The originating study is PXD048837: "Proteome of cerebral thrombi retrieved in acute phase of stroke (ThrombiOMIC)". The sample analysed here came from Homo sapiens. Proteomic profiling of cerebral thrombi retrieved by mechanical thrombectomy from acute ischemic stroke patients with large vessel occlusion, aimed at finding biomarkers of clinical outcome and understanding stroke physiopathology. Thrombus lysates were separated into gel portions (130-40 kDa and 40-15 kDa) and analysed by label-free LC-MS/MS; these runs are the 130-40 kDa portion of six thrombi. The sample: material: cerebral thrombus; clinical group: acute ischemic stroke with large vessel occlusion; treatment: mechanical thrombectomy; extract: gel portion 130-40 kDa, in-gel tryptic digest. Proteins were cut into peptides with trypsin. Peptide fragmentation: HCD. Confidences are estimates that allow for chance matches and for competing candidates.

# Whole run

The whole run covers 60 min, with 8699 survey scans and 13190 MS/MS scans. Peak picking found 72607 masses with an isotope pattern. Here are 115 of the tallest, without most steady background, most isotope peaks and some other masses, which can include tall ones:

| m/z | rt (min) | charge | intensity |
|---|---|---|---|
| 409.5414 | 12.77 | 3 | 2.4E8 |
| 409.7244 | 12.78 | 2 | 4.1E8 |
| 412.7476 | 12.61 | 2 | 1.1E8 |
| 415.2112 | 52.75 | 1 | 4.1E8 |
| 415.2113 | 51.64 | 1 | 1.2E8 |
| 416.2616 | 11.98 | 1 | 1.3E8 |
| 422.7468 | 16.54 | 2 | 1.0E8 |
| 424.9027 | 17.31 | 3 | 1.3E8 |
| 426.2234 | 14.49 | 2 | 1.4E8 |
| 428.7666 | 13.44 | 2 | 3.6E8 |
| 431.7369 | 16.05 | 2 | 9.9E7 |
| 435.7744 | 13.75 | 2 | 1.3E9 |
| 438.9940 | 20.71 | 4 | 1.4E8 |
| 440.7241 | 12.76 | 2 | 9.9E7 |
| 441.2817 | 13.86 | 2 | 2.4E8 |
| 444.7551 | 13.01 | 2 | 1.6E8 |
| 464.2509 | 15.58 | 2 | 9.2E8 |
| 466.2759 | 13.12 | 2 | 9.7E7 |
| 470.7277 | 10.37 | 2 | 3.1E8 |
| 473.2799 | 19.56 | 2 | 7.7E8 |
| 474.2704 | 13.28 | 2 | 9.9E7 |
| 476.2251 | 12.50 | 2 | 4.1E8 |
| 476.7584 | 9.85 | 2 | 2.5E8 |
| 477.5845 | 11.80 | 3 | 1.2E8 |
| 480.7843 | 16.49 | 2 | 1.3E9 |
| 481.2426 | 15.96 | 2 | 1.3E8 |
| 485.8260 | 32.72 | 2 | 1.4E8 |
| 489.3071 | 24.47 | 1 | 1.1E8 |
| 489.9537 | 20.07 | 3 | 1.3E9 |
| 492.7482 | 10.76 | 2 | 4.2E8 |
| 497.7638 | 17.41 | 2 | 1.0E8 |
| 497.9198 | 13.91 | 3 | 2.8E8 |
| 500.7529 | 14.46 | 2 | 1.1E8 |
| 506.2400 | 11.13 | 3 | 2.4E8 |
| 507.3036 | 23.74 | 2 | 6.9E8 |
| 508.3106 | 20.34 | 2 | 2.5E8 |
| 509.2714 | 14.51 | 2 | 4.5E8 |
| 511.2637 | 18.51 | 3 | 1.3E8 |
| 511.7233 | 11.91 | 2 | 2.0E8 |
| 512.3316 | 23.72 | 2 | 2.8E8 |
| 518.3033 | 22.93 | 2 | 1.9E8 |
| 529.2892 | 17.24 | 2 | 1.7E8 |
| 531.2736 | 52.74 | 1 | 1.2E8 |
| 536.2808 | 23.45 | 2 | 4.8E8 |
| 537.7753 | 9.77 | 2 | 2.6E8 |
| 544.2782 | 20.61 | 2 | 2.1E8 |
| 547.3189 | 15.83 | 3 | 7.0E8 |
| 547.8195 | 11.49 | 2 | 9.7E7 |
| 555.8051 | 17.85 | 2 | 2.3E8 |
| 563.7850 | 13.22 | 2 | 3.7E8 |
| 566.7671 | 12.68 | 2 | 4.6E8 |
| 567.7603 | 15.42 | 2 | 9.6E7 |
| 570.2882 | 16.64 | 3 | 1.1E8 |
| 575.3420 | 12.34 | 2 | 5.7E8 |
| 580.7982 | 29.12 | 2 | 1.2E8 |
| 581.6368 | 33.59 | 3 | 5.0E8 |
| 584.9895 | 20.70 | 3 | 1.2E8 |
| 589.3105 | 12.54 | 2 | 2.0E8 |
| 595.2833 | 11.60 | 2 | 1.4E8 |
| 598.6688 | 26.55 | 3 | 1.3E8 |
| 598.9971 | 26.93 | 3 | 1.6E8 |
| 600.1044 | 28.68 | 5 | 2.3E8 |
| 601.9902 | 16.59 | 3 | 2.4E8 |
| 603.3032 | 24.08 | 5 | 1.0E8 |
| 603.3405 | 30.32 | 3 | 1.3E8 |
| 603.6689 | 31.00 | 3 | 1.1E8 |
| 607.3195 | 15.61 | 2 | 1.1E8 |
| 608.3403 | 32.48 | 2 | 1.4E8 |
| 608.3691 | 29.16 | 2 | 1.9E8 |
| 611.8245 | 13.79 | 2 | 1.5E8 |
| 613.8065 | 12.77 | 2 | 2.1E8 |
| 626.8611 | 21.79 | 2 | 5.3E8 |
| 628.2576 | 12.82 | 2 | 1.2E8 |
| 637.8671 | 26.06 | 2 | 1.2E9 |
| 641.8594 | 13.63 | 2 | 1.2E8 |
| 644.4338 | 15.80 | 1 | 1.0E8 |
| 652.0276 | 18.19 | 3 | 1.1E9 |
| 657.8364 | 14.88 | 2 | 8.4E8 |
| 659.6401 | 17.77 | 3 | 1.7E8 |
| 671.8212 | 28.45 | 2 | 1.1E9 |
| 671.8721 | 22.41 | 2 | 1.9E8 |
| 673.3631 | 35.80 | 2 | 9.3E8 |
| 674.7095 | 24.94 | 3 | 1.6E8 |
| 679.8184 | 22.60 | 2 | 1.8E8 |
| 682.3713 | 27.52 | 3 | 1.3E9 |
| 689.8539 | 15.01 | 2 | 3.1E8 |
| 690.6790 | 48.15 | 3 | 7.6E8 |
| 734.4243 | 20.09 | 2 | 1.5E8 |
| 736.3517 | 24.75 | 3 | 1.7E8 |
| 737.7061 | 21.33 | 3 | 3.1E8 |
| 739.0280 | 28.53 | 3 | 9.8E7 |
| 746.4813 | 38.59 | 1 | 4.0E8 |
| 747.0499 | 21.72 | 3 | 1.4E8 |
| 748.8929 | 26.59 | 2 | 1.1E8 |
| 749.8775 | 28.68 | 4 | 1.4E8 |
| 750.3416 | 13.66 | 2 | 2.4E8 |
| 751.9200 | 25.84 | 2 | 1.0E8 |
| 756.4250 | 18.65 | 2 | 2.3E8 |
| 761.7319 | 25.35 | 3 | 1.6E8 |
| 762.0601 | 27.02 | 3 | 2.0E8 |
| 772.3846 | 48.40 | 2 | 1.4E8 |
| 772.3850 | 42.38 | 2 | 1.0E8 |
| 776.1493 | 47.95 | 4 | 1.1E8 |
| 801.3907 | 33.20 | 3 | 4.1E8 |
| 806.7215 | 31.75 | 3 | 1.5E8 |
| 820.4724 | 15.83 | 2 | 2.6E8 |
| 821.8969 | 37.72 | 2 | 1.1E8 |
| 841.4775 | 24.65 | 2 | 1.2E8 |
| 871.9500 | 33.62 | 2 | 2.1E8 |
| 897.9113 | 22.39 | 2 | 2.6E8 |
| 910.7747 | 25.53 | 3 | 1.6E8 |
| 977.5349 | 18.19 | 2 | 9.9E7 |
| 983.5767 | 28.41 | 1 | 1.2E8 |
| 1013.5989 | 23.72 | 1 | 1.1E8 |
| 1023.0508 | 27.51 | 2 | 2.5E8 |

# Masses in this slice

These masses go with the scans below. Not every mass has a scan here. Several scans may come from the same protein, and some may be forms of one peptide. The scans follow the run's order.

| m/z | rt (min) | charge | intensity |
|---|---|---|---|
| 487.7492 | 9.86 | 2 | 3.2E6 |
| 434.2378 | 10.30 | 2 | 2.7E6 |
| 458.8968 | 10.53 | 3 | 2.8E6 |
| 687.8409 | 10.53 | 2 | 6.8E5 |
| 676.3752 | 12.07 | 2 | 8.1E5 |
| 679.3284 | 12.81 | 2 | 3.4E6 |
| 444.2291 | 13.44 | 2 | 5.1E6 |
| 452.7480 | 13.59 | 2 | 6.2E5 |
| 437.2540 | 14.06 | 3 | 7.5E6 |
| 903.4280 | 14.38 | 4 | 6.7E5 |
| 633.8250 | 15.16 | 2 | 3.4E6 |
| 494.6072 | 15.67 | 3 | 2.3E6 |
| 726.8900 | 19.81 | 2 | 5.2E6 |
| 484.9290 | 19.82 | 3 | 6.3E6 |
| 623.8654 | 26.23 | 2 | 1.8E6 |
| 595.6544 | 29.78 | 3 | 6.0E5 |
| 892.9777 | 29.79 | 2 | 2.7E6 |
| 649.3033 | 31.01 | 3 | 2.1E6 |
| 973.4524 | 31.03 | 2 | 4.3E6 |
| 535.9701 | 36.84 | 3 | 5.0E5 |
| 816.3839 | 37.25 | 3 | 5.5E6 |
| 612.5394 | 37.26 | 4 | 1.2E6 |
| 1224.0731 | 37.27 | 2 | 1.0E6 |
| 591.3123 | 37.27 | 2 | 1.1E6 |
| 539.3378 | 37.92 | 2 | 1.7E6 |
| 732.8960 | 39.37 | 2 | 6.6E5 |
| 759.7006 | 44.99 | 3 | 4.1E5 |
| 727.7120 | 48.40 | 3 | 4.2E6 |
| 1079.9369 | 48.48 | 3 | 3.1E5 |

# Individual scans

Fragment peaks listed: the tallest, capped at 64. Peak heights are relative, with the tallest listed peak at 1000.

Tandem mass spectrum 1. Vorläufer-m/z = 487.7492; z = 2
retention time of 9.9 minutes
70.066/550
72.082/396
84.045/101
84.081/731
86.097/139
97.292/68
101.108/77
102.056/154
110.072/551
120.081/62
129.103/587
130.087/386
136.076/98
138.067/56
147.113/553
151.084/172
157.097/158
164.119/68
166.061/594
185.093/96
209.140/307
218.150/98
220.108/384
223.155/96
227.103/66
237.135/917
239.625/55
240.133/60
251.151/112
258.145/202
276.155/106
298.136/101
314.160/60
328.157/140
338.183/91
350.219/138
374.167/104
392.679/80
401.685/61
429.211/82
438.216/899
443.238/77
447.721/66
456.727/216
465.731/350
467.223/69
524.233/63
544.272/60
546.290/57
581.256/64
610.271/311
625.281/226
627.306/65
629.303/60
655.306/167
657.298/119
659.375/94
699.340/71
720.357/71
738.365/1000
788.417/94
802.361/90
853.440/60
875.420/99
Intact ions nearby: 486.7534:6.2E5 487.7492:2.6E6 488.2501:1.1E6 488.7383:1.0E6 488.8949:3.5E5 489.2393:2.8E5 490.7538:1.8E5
Fragment assignments: 147.113 y1+, 276.155 y2+, 524.233 y4+, 625.281 y5+, 738.365 y6+, 875.420 y7+, 438.216 y7++, 237.135 b2+, 350.219 b3+, 699.340 b6+, 129.103 y1-H2O+, 130.087 y1-NH3+, 258.145 y2-H2O+, 720.357 y6-H2O+, 429.211 y7-H2O++, 209.140 a2+, 223.155 internal HL-CO, 251.151 internal HL, 70.066 Imm-P, 72.082 Imm-V, 84.045 Imm-E-H2O, 84.081 Imm-K-NH3, 86.097 Imm-L/I, 101.108 Imm-K, 102.056 Imm-E, 110.072 Imm-H
ID: VHLTPEEK with a sodium ion in place of a proton (+21.982 Da); the site is not settled (90%)

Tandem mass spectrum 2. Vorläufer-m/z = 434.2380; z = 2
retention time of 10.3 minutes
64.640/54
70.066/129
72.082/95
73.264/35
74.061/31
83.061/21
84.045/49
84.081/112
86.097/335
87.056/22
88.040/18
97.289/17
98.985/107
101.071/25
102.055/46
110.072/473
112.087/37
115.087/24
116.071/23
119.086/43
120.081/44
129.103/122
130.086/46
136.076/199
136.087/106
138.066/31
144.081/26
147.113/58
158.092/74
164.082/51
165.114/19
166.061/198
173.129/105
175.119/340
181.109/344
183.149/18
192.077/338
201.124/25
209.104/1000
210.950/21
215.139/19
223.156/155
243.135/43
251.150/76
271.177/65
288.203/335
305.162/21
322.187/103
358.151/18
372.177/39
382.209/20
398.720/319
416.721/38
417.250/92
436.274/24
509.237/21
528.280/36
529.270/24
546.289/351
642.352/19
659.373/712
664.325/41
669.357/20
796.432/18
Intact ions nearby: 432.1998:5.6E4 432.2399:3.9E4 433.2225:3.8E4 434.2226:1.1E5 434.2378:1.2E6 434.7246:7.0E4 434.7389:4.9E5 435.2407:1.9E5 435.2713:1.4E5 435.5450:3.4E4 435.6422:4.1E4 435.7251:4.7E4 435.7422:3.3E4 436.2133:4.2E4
Fragment assignments: 175.119 y1+, 288.203 y2+, 417.250 y3+, 546.289 y4+, 659.373 y5+, 796.432 y6+, 398.720 y6++, 209.104 b2+, 322.187 b3+, 158.092 y1-NH3+, 271.177 y2-NH3+, 528.280 y4-H2O+, 642.352 y5-NH3+, 181.109 a2+, 215.139 internal IE-CO, 223.156 internal HI-CO, 243.135 internal IE, 251.150 internal HI, 372.177 internal IEE, 509.237 internal HIEE, 84.045 Imm-E-H2O, 86.097 Imm-L/I, 102.055 Imm-E, 110.072 Imm-H, 112.087 Imm-R-NH3
ID: AHIEELR (99%)

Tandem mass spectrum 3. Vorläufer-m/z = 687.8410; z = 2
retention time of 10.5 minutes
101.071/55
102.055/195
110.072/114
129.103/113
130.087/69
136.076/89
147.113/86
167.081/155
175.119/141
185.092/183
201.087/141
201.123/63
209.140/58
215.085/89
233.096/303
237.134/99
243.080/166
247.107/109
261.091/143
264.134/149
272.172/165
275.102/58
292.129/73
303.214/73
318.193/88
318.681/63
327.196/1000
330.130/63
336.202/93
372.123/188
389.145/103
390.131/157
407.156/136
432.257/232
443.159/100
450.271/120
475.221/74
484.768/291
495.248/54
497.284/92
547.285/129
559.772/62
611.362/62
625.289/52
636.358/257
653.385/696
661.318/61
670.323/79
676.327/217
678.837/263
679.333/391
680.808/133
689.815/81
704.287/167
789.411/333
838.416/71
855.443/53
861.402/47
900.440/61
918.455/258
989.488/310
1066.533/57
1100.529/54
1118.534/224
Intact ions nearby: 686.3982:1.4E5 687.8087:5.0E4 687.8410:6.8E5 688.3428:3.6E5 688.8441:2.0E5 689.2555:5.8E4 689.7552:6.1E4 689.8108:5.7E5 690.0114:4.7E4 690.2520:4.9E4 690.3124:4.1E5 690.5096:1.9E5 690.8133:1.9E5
Fragment assignments: 175.119 y1+, 272.172 y2+, 653.385 y5+, 327.196 y5++, 855.443 y7+, 484.768 y8++, 292.129 b2+, 407.156 b3+, 636.358 y5-NH3+, 318.681 y5-NH3++, 838.416 y7-NH3+, 1066.533 y9-NH3+, 275.102 b2-NH3+, 389.145 b3-H2O+, 390.131 b3-NH3+, 704.287 b6-H2O+, 101.071 a1+, 264.134 a2+, 678.837 p-H2O++, 679.333 p-NH3++, 201.123 internal IS, 136.076 Imm-Y
ID: QYDISDPQRPR (99%)

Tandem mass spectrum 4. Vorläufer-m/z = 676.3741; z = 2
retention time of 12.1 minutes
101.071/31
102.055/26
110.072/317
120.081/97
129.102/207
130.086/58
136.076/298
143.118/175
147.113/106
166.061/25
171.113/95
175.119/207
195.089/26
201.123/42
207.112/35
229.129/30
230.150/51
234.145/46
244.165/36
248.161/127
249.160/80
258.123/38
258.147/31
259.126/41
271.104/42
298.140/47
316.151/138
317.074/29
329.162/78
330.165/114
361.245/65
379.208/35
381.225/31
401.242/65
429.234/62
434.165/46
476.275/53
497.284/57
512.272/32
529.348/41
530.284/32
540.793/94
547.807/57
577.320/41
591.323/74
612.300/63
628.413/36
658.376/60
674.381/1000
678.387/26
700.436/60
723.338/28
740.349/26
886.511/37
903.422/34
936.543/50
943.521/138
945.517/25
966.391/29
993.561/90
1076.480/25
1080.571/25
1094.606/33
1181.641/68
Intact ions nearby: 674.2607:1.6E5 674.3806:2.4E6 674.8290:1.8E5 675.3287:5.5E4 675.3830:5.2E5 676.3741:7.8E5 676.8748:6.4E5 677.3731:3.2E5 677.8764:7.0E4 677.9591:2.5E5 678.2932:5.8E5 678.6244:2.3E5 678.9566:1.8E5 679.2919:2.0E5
Fragment assignments: 175.119 y1+, 529.348 y4+, 628.413 y5+, 936.543 y9+, 993.561 y10+, 497.284 y10++, 1094.606 y11+, 547.807 y11++, 1181.641 y12+, 591.323 y12++, 171.113 b2+, 258.147 b3+, 143.118 a2+, 230.150 a3+, 101.071 Imm-Q, 110.072 Imm-H
ID: AVSTGGGGHVQLLR (99%)

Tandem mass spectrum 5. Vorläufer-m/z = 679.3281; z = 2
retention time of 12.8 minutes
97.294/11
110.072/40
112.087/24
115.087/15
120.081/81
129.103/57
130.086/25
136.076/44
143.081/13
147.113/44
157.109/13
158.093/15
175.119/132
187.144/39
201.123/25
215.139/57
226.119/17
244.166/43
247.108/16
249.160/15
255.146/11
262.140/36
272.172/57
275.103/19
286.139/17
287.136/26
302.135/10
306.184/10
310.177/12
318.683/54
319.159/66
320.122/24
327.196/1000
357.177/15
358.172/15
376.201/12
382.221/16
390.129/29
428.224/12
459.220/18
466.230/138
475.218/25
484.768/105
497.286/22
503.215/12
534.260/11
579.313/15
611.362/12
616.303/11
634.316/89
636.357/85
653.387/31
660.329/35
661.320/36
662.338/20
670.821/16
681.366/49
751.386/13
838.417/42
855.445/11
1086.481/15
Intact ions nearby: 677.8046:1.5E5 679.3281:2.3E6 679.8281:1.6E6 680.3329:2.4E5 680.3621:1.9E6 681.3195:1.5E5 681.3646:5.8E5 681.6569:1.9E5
Compared with scan 3, this peptide measures about 17.03 Da lighter. Shared peaks include that scan's y1+, y2+, y5+, y5++, y7+ and y8++. Shifted by that mass: that scan's b2+ to 275.103, b3+ to 390.129.
Fragment assignments: 175.119 y1+, 272.172 y2+, 653.387 y5+, 327.196 y5++, 855.445 y7+, 428.224 y7++, 484.768 y8++, 275.103 b2+, 390.129 b3+, 503.215 b4+, 1086.481 b9+, 157.109 y1-H2O+, 158.093 y1-NH3+, 255.146 y2-NH3+, 636.357 y5-NH3+, 318.683 y5-NH3++, 751.386 y6-NH3+, 838.417 y7-NH3+, 247.108 a2+, 475.218 a4+, 670.821 p-NH3++, 201.123 internal IS, 226.119 internal PQ, 382.221 internal PQR, 112.087 Imm-R-NH3, 136.076 Imm-Y
ID: [Gln->pyro-Glu]-QYDISDPQRPR (99%)

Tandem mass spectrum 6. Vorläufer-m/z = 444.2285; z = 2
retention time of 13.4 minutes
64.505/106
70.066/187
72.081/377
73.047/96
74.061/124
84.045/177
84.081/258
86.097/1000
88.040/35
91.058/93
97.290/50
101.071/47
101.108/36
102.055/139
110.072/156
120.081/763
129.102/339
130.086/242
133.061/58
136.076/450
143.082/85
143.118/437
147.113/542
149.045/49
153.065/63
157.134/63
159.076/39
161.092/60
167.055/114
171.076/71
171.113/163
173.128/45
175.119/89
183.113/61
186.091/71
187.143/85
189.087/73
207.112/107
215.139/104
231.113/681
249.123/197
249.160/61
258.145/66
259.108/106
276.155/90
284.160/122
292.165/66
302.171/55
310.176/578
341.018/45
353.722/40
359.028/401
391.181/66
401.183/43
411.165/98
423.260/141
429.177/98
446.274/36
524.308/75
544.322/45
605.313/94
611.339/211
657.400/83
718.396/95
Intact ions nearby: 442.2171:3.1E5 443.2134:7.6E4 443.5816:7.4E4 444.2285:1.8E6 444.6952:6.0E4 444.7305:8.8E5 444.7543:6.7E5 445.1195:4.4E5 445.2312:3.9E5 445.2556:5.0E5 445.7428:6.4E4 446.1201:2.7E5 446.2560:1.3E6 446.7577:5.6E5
Fragment assignments: 147.113 y1+, 310.176 y2+, 423.260 y3+, 524.308 y4+, 611.339 y5+, 129.102 y1-H2O+, 130.086 y1-NH3+, 292.165 y2-H2O+, 259.108 b2-H2O+, 102.055 a1+, 249.123 a2+, 161.092 internal ST-CO, 171.076 internal ST-H2O, 187.143 internal TI-CO, 189.087 internal ST, 215.139 internal TI, 284.160 internal STI-H2O, 302.171 internal STI, 74.061 Imm-T, 84.045 Imm-E-H2O, 84.081 Imm-K-NH3, 86.097 Imm-L/I, 101.108 Imm-K, 120.081 Imm-F, 136.076 Imm-Y
ID: EFSTIYK (99%)

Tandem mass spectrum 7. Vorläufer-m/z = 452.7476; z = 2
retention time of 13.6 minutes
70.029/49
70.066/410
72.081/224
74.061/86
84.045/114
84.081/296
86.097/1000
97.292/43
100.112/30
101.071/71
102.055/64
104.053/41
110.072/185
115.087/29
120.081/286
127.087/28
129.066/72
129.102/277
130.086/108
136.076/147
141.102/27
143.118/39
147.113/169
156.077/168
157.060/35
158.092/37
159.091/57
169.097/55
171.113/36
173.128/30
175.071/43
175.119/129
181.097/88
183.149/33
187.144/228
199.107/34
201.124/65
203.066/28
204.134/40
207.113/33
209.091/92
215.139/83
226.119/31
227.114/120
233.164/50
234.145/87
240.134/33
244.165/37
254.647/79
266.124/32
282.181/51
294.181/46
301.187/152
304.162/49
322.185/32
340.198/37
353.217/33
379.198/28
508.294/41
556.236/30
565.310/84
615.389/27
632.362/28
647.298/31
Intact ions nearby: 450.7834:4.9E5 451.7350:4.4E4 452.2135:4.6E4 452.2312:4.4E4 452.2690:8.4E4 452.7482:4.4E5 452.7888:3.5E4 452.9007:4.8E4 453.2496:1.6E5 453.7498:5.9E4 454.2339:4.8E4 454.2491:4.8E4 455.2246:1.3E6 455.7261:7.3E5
Fragment assignments: 156.077 y1+, 227.114 y2+, 340.198 y3+, 254.647 y5++, 565.310 y6+, 322.185 y3-H2O+, 209.091 b2-H2O+, 379.198 b4-H2O+, 102.055 a1+, 199.107 a2+, 226.119 internal GPA, 282.181 internal PAL, 353.217 internal PALA, 70.066 Imm-P, 84.045 Imm-E-H2O, 86.097 Imm-L/I, 110.072 Imm-H
ID: EPLGPALAH (80%)

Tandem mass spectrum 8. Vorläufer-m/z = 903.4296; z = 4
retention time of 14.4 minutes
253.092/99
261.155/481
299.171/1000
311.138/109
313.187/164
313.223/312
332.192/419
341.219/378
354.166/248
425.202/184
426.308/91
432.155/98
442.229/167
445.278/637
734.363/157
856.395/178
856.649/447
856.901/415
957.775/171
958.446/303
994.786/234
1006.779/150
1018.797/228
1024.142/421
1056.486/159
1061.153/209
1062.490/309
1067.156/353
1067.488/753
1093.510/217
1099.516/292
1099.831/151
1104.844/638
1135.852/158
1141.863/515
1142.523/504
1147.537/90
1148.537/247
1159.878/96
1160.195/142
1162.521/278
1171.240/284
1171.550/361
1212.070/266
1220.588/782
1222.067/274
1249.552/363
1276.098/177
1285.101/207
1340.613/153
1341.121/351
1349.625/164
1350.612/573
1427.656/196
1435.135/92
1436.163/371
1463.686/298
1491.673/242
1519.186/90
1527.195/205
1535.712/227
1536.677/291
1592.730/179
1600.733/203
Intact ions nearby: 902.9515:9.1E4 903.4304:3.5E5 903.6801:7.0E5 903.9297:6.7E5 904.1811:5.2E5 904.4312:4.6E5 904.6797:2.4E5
Fragment assignments: none made
ID: no peptide assigned

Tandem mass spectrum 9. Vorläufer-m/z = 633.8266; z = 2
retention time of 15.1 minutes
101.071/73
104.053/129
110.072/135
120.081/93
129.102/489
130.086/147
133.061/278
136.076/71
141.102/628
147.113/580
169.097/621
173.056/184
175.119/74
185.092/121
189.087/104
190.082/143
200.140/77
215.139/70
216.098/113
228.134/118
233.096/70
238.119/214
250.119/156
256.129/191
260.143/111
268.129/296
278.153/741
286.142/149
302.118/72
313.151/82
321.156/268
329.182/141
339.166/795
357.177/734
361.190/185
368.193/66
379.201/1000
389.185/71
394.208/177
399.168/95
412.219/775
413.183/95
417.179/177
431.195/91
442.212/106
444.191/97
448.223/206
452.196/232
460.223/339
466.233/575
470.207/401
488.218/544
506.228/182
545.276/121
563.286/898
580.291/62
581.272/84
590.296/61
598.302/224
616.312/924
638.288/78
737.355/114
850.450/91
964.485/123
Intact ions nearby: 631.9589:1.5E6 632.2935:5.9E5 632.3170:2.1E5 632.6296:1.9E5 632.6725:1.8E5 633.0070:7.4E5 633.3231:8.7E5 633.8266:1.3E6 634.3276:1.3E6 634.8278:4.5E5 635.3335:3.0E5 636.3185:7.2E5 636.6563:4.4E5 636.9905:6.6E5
Fragment assignments: 133.061 y1+, 190.082 y2+, 412.219 y8++, 581.272 b5+, 638.288 b6+, 737.355 b7+, 850.450 b8+, 964.485 b9+, 173.056 y2-NH3+, 286.142 y3-NH3+, 189.087 a2+, 101.071 Imm-Q, 110.072 Imm-H
ID: SEQVHGVINLGN (85%)

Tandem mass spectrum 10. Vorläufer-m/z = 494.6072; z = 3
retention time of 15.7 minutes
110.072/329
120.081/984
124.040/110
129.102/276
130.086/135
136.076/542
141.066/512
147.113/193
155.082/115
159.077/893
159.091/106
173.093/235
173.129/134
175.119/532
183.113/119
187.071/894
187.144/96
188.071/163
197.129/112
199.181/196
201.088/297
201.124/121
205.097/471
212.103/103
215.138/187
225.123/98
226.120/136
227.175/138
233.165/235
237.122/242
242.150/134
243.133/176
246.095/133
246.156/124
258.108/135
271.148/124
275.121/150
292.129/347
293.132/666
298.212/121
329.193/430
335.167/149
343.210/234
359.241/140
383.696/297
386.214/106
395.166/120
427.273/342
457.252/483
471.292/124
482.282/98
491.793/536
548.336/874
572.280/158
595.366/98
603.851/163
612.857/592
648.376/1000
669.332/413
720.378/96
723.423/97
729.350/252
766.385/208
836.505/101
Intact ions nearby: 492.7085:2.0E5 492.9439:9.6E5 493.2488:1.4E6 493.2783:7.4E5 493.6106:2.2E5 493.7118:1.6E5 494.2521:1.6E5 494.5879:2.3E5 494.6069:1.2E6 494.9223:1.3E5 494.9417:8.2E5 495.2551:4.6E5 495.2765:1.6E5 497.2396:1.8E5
Fragment assignments: 175.119 y1+, 246.156 y2+, 343.210 y3+, 427.273 y7++, 491.793 y8++, 548.336 y9++, 612.857 y10++, 648.376 y11++, 187.071 b2+, 258.108 b3+, 482.282 y4-NH3+, 595.366 y5-NH3+, 723.423 y6-NH3+, 836.505 y7-NH3+, 603.851 y10-H2O++, 159.077 a2+
ID: GEAELELQLRPAR (99%)

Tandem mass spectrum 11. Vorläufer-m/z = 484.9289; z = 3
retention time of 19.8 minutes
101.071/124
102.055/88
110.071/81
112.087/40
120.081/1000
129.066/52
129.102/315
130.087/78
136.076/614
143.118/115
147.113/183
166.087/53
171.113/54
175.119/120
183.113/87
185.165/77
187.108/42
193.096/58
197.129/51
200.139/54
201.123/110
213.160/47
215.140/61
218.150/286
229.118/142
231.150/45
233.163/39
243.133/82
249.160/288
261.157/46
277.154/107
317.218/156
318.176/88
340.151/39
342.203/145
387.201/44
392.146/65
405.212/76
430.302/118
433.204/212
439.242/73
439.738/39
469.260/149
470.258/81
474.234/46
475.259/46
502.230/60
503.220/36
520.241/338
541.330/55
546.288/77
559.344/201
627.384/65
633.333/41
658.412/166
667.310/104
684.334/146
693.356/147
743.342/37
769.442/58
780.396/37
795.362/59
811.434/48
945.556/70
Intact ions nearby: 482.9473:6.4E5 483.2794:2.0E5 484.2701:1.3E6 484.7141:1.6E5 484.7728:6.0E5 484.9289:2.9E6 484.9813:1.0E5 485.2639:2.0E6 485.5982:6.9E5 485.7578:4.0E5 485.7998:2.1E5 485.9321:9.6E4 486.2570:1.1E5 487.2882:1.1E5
Fragment assignments: 147.113 y1+, 218.150 y2+, 317.218 y3+, 430.302 y4+, 559.344 y5+, 658.412 y6+, 405.212 b3+, 520.241 b4+, 667.310 b5+, 795.362 b6+, 129.102 y1-H2O+, 130.087 y1-NH3+, 200.139 y2-H2O+, 201.123 y2-NH3+, 541.330 y5-H2O+, 769.442 y7-NH3+, 387.201 b3-H2O+, 502.230 b4-H2O+, 143.118 internal VA-CO, 171.113 internal VA, 185.165 internal LV-CO, 213.160 internal LV, 215.140 internal EL-CO, 229.118 internal VE, 243.133 internal EL, 342.203 internal VEL, 392.146 internal FED, 470.258 internal QVEL, 101.071 Imm-Q, 102.055 Imm-E, 120.081 Imm-F
ID: KFEDFQVELVAK (99%)

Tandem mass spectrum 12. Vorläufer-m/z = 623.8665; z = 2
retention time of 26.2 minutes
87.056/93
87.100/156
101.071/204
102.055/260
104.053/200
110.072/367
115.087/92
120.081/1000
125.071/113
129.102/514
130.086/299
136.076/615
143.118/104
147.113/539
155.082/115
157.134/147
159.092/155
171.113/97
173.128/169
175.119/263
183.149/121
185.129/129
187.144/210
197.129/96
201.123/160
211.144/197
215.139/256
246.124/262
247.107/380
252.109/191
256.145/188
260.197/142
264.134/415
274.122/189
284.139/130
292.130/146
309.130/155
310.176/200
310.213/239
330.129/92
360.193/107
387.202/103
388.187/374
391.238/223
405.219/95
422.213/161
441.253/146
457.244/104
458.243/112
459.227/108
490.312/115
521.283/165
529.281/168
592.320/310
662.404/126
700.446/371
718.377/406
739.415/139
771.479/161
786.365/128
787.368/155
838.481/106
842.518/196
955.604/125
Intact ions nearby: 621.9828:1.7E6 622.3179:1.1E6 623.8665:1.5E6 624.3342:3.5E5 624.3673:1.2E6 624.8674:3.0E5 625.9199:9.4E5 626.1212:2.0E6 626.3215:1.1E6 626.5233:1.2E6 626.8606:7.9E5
Fragment assignments: 147.113 y1+, 260.197 y2+, 391.238 y3+, 700.446 y6+, 771.479 y7+, 842.518 y8+, 955.604 y9+, 292.130 b2+, 129.102 y1-H2O+, 130.086 y1-NH3+, 274.122 b2-H2O+, 387.202 b3-H2O+, 388.187 b3-NH3+, 458.243 b4-H2O+, 459.227 b4-NH3+, 529.281 b5-H2O+, 739.415 b7-H2O+, 838.481 b8-H2O+, 101.071 a1+, 264.134 a2+, 310.213 internal PLV, 441.253 internal PLVM, 104.053 Imm-M, 136.076 Imm-Y
ID: QYLAAPLVMLK (99%)

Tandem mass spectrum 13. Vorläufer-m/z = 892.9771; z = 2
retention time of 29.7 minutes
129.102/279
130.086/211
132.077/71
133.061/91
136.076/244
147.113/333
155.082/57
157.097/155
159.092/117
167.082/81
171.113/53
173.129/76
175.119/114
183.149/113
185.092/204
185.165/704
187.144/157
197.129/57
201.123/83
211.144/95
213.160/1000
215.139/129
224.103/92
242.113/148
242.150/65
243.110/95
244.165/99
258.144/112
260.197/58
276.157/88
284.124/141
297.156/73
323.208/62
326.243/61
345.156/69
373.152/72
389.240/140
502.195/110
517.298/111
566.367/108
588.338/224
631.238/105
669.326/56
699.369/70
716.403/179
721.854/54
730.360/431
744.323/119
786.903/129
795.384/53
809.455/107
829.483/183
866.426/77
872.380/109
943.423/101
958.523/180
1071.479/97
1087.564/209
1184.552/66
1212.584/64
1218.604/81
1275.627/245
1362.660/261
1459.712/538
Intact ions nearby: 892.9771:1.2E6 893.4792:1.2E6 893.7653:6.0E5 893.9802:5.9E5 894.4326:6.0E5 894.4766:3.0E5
Fragment assignments: 147.113 y1+, 276.157 y2+, 389.240 y3+, 517.298 y4+, 588.338 y5+, 829.483 y7+, 958.523 y8+, 1087.564 y9+, 1218.604 y10+, 1275.627 y11+, 1362.660 y12+, 1459.712 y13+, 730.360 y13++, 786.903 y14++, 213.160 b2+, 326.243 b3+, 129.102 y1-H2O+, 130.086 y1-NH3+, 258.144 y2-H2O+, 699.369 y6-NH3+, 185.165 a2+, 157.097 internal PS-CO, 167.082 internal PS-H2O, 183.149 internal LP-CO, 185.092 internal PS, 211.144 internal LP, 224.103 internal PSG-H2O, 242.113 internal PSG, 242.150 internal LQ, 373.152 internal PSGM, 502.195 internal PSGME, 631.238 internal PSGMEE
ID: LVLPSGMEELQAQLEK (99%)

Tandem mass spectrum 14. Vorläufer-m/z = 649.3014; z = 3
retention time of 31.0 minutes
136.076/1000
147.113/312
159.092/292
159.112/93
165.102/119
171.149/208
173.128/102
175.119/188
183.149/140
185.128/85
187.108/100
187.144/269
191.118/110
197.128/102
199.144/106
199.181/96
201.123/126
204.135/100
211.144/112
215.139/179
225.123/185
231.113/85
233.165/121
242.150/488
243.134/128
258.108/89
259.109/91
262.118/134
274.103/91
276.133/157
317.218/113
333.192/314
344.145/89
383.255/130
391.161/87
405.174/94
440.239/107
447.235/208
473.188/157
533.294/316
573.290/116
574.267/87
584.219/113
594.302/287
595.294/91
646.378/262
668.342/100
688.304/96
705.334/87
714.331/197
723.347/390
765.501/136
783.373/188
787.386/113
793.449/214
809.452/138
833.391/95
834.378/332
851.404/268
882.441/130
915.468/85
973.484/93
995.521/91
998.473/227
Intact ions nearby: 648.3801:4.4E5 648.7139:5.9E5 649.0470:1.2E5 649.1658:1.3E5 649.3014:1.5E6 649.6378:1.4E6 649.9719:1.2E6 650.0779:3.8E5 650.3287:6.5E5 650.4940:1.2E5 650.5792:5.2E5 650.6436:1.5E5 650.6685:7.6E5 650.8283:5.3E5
Fragment assignments: 147.113 y1+, 333.192 y2+, 447.235 y3+, 594.302 y4+, 723.347 y5+, 851.404 y6+, 998.473 y7+, 242.150 b2+, 714.331 b6+, 705.334 y5-H2O+, 833.391 y6-H2O+, 834.378 y6-NH3+, 225.123 b2-NH3+, 215.139 internal LE-CO, 243.134 internal LE, 258.108 internal QE, 262.118 internal FN, 276.133 internal FQ, 391.161 internal EFN, 405.174 internal FQE, 473.188 internal LEDD, 136.076 Imm-Y, 159.092 Imm-W
ID: LQLEDDYAFQEFNWK (99%)

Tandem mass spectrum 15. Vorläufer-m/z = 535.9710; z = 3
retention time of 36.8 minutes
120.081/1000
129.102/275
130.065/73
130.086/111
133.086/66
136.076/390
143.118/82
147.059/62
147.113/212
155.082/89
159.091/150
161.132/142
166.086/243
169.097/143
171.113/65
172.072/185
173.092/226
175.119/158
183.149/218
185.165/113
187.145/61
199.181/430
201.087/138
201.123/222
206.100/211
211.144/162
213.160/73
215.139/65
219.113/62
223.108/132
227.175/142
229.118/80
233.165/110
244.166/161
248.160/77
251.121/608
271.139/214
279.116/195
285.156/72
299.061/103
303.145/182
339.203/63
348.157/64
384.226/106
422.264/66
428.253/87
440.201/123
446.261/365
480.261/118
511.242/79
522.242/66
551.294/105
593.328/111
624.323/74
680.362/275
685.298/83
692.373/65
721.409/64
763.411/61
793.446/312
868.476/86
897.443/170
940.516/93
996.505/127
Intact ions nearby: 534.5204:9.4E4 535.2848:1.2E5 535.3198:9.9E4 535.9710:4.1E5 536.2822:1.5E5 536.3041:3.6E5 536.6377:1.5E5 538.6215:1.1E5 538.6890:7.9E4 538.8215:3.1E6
Fragment assignments: 166.086 y1+, 303.145 y2+, 440.201 y3+, 511.242 y4+, 624.323 y5+, 897.443 y7+, 996.505 y8+, 227.175 b2+, 199.181 a2+, 271.139 internal GNV, 285.156 internal LGN, 384.226 internal LGNV, 120.081 Imm-F
ID: LLGNVLVC[Propionamide]VLAHHF (95%)

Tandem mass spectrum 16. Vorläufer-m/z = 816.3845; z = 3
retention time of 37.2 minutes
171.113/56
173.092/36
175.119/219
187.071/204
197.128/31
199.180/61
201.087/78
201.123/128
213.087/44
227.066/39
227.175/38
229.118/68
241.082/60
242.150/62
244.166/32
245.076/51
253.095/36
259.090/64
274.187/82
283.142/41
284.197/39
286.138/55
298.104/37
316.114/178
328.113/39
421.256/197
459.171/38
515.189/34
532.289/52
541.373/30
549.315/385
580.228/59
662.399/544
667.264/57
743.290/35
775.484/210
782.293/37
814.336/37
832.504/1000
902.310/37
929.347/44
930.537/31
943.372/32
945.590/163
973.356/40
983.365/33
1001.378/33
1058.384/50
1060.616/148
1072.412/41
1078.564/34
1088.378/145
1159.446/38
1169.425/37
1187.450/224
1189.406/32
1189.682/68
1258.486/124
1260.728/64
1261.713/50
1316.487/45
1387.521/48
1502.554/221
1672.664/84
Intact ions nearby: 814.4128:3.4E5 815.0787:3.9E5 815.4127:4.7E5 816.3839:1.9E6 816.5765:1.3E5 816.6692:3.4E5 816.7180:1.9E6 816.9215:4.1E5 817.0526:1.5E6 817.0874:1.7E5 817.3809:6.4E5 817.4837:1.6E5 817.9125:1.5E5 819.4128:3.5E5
Fragment assignments: 175.119 y1+, 274.187 y2+, 421.256 y3+, 549.315 y4+, 662.399 y5+, 775.484 y6+, 832.504 y7+, 945.590 y8+, 1060.616 y9+, 187.071 b2+, 316.114 b3+, 973.356 b8+, 1088.378 b9+, 1187.450 b10+, 1258.486 b11+, 1387.521 b12+, 1502.554 b13+, 1672.664 b15+, 532.289 y4-NH3+, 298.104 b3-H2O+, 171.113 internal VA, 173.092 internal AE-CO, 199.180 internal LL-CO, 201.087 internal AE, 201.123 internal DL-CO, 227.066 internal ED-H2O, 227.175 internal LL, 229.118 internal DL, 241.082 internal EE-H2O, 242.150 internal LQ, 245.076 internal ED, 253.095 internal DH, 259.090 internal EE, 284.197 internal LGL, 286.138 internal DVA, 515.189 internal FDHD
ID: GEEEEFDHDVAEDLGLLQFVR (99%)

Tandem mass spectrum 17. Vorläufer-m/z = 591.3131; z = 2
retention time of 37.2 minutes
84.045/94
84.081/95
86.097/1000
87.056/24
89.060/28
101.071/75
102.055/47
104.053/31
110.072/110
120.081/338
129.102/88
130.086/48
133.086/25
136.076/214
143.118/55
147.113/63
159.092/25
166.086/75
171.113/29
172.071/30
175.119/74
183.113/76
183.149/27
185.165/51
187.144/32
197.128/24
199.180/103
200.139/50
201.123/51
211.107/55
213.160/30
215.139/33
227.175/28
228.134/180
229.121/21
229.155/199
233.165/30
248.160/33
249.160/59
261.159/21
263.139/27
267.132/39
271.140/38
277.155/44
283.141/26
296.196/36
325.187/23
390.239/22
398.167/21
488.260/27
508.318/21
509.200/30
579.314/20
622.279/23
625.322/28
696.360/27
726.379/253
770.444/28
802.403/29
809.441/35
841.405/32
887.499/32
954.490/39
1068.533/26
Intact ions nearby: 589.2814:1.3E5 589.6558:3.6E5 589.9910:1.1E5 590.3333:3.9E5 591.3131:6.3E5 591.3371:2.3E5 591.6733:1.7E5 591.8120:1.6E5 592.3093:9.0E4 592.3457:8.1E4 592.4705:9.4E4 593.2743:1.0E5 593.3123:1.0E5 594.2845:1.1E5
Fragment assignments: 147.113 y1+, 488.260 y4+, 625.322 y5+, 696.360 y6+, 809.441 y7+, 129.102 y1-H2O+, 130.086 y1-NH3+, 84.081 Imm-K-NH3, 86.097 Imm-L/I, 110.072 Imm-H, 120.081 Imm-F
ID: VC[Propionamide]VLAHHFGK (60%)

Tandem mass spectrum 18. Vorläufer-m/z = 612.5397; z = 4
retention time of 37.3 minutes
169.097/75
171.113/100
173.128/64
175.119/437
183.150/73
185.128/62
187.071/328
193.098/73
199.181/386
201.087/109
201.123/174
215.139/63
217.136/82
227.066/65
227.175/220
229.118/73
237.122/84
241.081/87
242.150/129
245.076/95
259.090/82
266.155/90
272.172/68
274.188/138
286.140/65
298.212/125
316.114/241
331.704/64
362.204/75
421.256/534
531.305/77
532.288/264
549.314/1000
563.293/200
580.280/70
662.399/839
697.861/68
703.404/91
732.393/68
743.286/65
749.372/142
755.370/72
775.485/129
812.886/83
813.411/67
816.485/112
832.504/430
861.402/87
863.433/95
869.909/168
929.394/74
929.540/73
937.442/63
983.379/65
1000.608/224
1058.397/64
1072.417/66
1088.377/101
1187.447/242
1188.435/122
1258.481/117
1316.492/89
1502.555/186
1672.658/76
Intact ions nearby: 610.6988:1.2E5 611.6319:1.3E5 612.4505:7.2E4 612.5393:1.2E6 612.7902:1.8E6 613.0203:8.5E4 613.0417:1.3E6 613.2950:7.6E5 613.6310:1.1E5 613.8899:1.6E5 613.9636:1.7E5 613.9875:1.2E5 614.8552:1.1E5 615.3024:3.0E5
Same neutral mass as scan 16, at another charge and at about the same time. Recurring here: that scan's b15+, y1+, y2+, y3+, y4+, y5+, y6+ and y7+.
Fragment assignments: 175.119 y1+, 274.188 y2+, 421.256 y3+, 549.314 y4+, 662.399 y5+, 331.704 y5++, 775.485 y6+, 832.504 y7+, 187.071 b2+, 316.114 b3+, 1088.377 b9+, 1187.447 b10+, 1258.481 b11+, 1502.555 b13+, 1672.658 b15+, 531.305 y4-H2O+, 532.288 y4-NH3+, 171.113 internal VA, 199.181 internal LL-CO, 201.087 internal AE, 201.123 internal DL-CO, 227.066 internal ED-H2O, 227.175 internal LL, 229.118 internal DL, 242.150 internal LQ, 245.076 internal ED, 286.140 internal DVA
ID: GEEEEFDHDVAEDLGLLQFVR (99%)

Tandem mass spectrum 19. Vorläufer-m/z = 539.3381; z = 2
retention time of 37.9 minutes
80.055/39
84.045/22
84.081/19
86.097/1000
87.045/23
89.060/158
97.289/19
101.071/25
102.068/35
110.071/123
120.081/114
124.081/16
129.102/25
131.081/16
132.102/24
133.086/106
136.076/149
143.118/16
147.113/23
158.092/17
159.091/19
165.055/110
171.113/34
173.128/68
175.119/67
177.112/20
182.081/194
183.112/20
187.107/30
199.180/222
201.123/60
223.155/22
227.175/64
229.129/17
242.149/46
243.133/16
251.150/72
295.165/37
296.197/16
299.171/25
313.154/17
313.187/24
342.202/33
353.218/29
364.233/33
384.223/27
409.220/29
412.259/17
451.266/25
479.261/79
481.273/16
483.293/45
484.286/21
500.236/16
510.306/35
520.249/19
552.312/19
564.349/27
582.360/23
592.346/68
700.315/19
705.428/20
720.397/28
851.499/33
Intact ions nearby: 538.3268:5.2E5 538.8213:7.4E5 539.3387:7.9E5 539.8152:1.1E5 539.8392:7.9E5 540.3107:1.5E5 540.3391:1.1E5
Fragment assignments: 132.102 y1+, 510.306 y4+, 851.499 y7+, 227.175 b2+, 342.202 b3+, 705.428 b6+, 353.218 b6++, 242.149 y2-H2O+, 243.133 y2-NH3+, 199.180 a2+, 223.155 internal LH-CO, 251.150 internal LH, 364.233 internal LLH, 479.261 internal DLLH, 84.045 Imm-Q-NH3, 86.097 Imm-L/I, 101.071 Imm-Q, 110.071 Imm-H
ID: LLDLLHLQL (50%)

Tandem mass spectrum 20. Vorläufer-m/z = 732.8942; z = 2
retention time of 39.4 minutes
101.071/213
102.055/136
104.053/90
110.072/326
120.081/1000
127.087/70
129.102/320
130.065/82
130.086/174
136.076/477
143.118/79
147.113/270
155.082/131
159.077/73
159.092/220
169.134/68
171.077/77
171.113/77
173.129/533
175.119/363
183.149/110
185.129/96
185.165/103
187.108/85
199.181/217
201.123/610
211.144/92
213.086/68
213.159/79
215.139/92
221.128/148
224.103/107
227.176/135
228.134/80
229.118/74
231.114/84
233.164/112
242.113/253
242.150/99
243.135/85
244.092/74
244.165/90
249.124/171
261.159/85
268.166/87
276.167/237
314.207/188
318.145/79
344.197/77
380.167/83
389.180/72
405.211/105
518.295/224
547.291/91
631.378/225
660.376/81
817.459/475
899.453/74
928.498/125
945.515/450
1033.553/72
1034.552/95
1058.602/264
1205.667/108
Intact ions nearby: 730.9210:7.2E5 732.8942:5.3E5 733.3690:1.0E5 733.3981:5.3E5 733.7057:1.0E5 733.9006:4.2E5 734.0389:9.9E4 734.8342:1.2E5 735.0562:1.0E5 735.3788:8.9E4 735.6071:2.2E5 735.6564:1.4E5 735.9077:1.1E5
Fragment assignments: 175.119 y1+, 276.167 y2+, 405.211 y3+, 518.295 y4+, 631.378 y5+, 817.459 y6+, 945.515 y7+, 1058.602 y8+, 1205.667 y9+, 159.077 b2+, 928.498 y7-NH3+, 242.113 b3-H2O+, 389.180 b4-H2O+, 101.071 Imm-Q, 102.055 Imm-E, 120.081 Imm-F, 159.092 Imm-W
ID: ASTFLQWILETR (99%)

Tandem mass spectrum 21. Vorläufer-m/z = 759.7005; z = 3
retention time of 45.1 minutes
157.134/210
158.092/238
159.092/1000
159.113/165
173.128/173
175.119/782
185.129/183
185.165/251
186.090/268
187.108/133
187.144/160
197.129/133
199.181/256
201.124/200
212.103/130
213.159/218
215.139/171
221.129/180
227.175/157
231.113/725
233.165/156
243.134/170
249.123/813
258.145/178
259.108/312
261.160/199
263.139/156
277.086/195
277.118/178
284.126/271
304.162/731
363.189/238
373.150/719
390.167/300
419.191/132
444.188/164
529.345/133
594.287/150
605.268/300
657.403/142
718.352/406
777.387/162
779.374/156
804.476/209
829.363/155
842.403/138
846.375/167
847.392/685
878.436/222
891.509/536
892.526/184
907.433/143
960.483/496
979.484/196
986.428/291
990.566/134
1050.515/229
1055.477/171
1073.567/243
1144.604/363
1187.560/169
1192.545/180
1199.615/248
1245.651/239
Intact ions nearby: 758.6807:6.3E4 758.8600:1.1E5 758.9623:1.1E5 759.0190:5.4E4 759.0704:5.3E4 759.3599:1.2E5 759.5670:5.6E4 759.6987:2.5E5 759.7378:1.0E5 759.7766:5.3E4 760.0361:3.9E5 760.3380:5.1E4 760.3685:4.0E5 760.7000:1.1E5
Fragment assignments: 175.119 y1+, 304.162 y2+, 419.191 y3+, 605.268 y4+, 718.352 y5+, 847.392 y6+, 960.483 y7+, 1073.567 y8+, 1144.604 y9+, 1245.651 y10+, 277.086 b2+, 390.167 b3+, 846.375 b7+, 158.092 y1-NH3+, 159.092 Imm-W
ID: M[Oxidation]EILDNNWTALLELWDER (99%)

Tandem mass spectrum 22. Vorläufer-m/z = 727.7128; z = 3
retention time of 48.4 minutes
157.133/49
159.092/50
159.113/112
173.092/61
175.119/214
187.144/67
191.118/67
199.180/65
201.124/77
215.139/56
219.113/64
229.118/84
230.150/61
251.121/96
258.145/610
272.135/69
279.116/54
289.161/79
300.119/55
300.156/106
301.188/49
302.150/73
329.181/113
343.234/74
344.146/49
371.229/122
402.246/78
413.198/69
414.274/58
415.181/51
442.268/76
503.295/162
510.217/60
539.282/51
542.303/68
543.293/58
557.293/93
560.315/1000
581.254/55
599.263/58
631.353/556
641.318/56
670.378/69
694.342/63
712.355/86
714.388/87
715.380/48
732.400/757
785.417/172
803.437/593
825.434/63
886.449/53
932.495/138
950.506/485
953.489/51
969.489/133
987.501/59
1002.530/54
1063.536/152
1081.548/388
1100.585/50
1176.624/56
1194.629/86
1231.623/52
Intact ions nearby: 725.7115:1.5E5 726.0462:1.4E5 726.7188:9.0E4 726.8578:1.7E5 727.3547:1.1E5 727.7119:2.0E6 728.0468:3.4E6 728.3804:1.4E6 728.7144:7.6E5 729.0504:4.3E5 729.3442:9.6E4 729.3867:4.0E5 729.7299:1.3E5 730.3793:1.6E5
Fragment assignments: 175.119 y1+, 289.161 y2+, 402.246 y3+, 503.295 y4+, 560.315 y5+, 631.353 y6+, 732.400 y7+, 803.437 y8+, 950.506 y9+, 1081.548 y10+, 1194.629 y11+, 258.145 b3+, 371.229 b4+, 442.268 b5+, 557.293 b6+, 670.378 b7+, 886.449 b9+, 987.501 b10+, 1100.585 b11+, 1231.623 b12+, 272.135 y2-NH3+, 542.303 y5-H2O+, 543.293 y5-NH3+, 714.388 y7-H2O+, 715.380 y7-NH3+, 932.495 y9-H2O+, 1063.536 y10-H2O+, 1176.624 y11-H2O+, 953.489 y18-H2O++, 539.282 b6-H2O+, 969.489 b10-H2O+, 230.150 a3+, 343.234 a4+, 414.274 a5+, 173.092 internal AT, 187.144 internal TI-CO, 191.118 internal FA-CO, 201.124 internal DL-CO, 215.139 internal TI, 219.113 internal FA, 229.118 internal DL, 251.121 internal MF-CO, 279.116 internal MF, 300.156 internal IAD, 329.181 internal TLN, 344.146 internal DLD, 415.181 internal ADLD
ID: SGIIADLDTTIMFATAGTLNR (99%)

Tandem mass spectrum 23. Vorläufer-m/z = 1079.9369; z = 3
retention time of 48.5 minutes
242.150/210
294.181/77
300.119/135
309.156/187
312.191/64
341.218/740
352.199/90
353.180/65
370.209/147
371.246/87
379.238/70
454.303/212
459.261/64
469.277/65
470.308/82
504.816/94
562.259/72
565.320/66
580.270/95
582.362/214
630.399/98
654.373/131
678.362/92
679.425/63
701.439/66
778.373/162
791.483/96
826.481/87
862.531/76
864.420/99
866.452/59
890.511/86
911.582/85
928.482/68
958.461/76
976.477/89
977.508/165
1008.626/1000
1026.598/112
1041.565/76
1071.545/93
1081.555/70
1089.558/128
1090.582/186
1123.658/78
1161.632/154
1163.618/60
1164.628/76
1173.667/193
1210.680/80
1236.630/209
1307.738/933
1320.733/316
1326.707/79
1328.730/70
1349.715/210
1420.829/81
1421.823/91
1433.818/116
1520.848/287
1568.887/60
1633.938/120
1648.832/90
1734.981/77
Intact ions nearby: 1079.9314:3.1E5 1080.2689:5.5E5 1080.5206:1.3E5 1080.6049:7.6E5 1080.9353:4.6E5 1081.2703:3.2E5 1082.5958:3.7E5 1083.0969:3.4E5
Fragment assignments: 630.399 y5+, 701.439 y6+, 911.582 y8+, 1008.626 y9+, 504.816 y9++, 1123.658 y10+, 1210.680 y11+, 1307.738 y12+, 654.373 y12++, 1420.829 y13+, 1328.730 y25++, 341.218 b3+, 454.303 b4+, 582.362 b5+, 679.425 b6+, 890.511 b8+, 1161.632 b11+, 242.150 internal IQ, 294.181 internal PTL-H2O, 300.119 internal PSD, 309.156 internal PPN, 312.191 internal PTL, 370.209 internal QIQ, 379.238 internal PPLA, 459.261 internal PTLF, 580.270 internal PPNPSS, 1421.823 y13+ isotope
ID: VIQIQPPNPSSPTPTLFLPSDPPLAWLLAK (90%)

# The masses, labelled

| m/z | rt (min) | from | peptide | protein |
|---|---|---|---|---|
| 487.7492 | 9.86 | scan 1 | VHLTPEEK + a sodium ion in place of a proton (+21.982 Da) (site open) | HBB (or a close relative) |
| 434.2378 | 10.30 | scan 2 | AHIEELR | SPTA1 |
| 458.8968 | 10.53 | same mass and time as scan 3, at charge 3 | QYDISDPQRPR | SELENBP1 |
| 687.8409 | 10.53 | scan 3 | QYDISDPQRPR | SELENBP1 |
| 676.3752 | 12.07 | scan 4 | AVSTGGGGHVQLLR | ALOX12 |
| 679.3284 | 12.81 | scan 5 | [Gln->pyro-Glu]-QYDISDPQRPR | SELENBP1 |
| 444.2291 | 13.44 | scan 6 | EFSTIYK | SPTA1 |
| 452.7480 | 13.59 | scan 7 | EPLGPALAH (uncertain) | SELENBP1, if the peptide is right |
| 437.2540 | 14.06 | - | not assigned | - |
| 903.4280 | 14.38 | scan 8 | not assigned | - |
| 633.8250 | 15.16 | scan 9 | SEQVHGVINLGN | SPTA1 |
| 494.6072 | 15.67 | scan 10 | GEAELELQLRPAR | ALOX12 |
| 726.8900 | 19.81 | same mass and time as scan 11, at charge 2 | KFEDFQVELVAK | SPTA1 |
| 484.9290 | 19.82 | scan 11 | KFEDFQVELVAK | SPTA1 |
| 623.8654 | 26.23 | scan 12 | QYLAAPLVMLK | ALOX12 |
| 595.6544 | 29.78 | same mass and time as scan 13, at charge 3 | LVLPSGMEELQAQLEK | ALOX12 |
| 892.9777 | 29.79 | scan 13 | LVLPSGMEELQAQLEK | ALOX12 |
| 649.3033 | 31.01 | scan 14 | LQLEDDYAFQEFNWK | SPTA1 |
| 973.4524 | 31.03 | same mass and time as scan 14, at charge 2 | LQLEDDYAFQEFNWK | SPTA1 |
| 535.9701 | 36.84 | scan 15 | LLGNVLVC[Propionamide]VLAHHF | HBB (or a close relative) |
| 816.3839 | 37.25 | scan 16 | GEEEEFDHDVAEDLGLLQFVR | ALOX12 |
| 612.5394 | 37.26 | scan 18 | GEEEEFDHDVAEDLGLLQFVR | ALOX12 |
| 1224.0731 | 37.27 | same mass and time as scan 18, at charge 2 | GEEEEFDHDVAEDLGLLQFVR | ALOX12 |
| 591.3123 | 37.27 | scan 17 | VC[Propionamide]VLAHHFGK (uncertain) | HBB (or a close relative), if the peptide is right |
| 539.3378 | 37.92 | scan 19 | LLDLLHLQL (uncertain) | SPTA1, if the peptide is right |
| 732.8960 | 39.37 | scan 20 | ASTFLQWILETR | SPTA1 |
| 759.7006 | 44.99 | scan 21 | M[Oxidation]EILDNNWTALLELWDER | SPTA1 |
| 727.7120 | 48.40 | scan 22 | SGIIADLDTTIMFATAGTLNR | TLN1 |
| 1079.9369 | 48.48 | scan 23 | VIQIQPPNPSSPTPTLFLPSDPPLAWLLAK | ALOX12 |

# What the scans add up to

- Scans 1 and 15: 2 peptides of Hemoglobin subunit beta (HBB, P68871). These scans cover residues 2-9 and 106-119 of its 147 residues. 1 of the peptides could also come from a close relative. Scan 17 may belong here too.
- Scans 2, 6, 9, 11, 14, 20 and 21: 7 peptides of Spectrin alpha chain, erythrocytic 1 (SPTA1, P02549). These scans cover residues 131-137, 199-210, 451-468, 1552-1563, 1922-1936, 2166-2177 and 2275-2281 of its 2419 residues. Scan 19 may belong here too.
- Scans 4, 10, 12, 13, 16, 18 and 23: 6 peptides of Polyunsaturated fatty acid lipoxygenase ALOX12 (ALOX12, P18054). These scans cover residues 31-64, 251-266, 294-304, 315-344 and 417-430 of its 663 residues.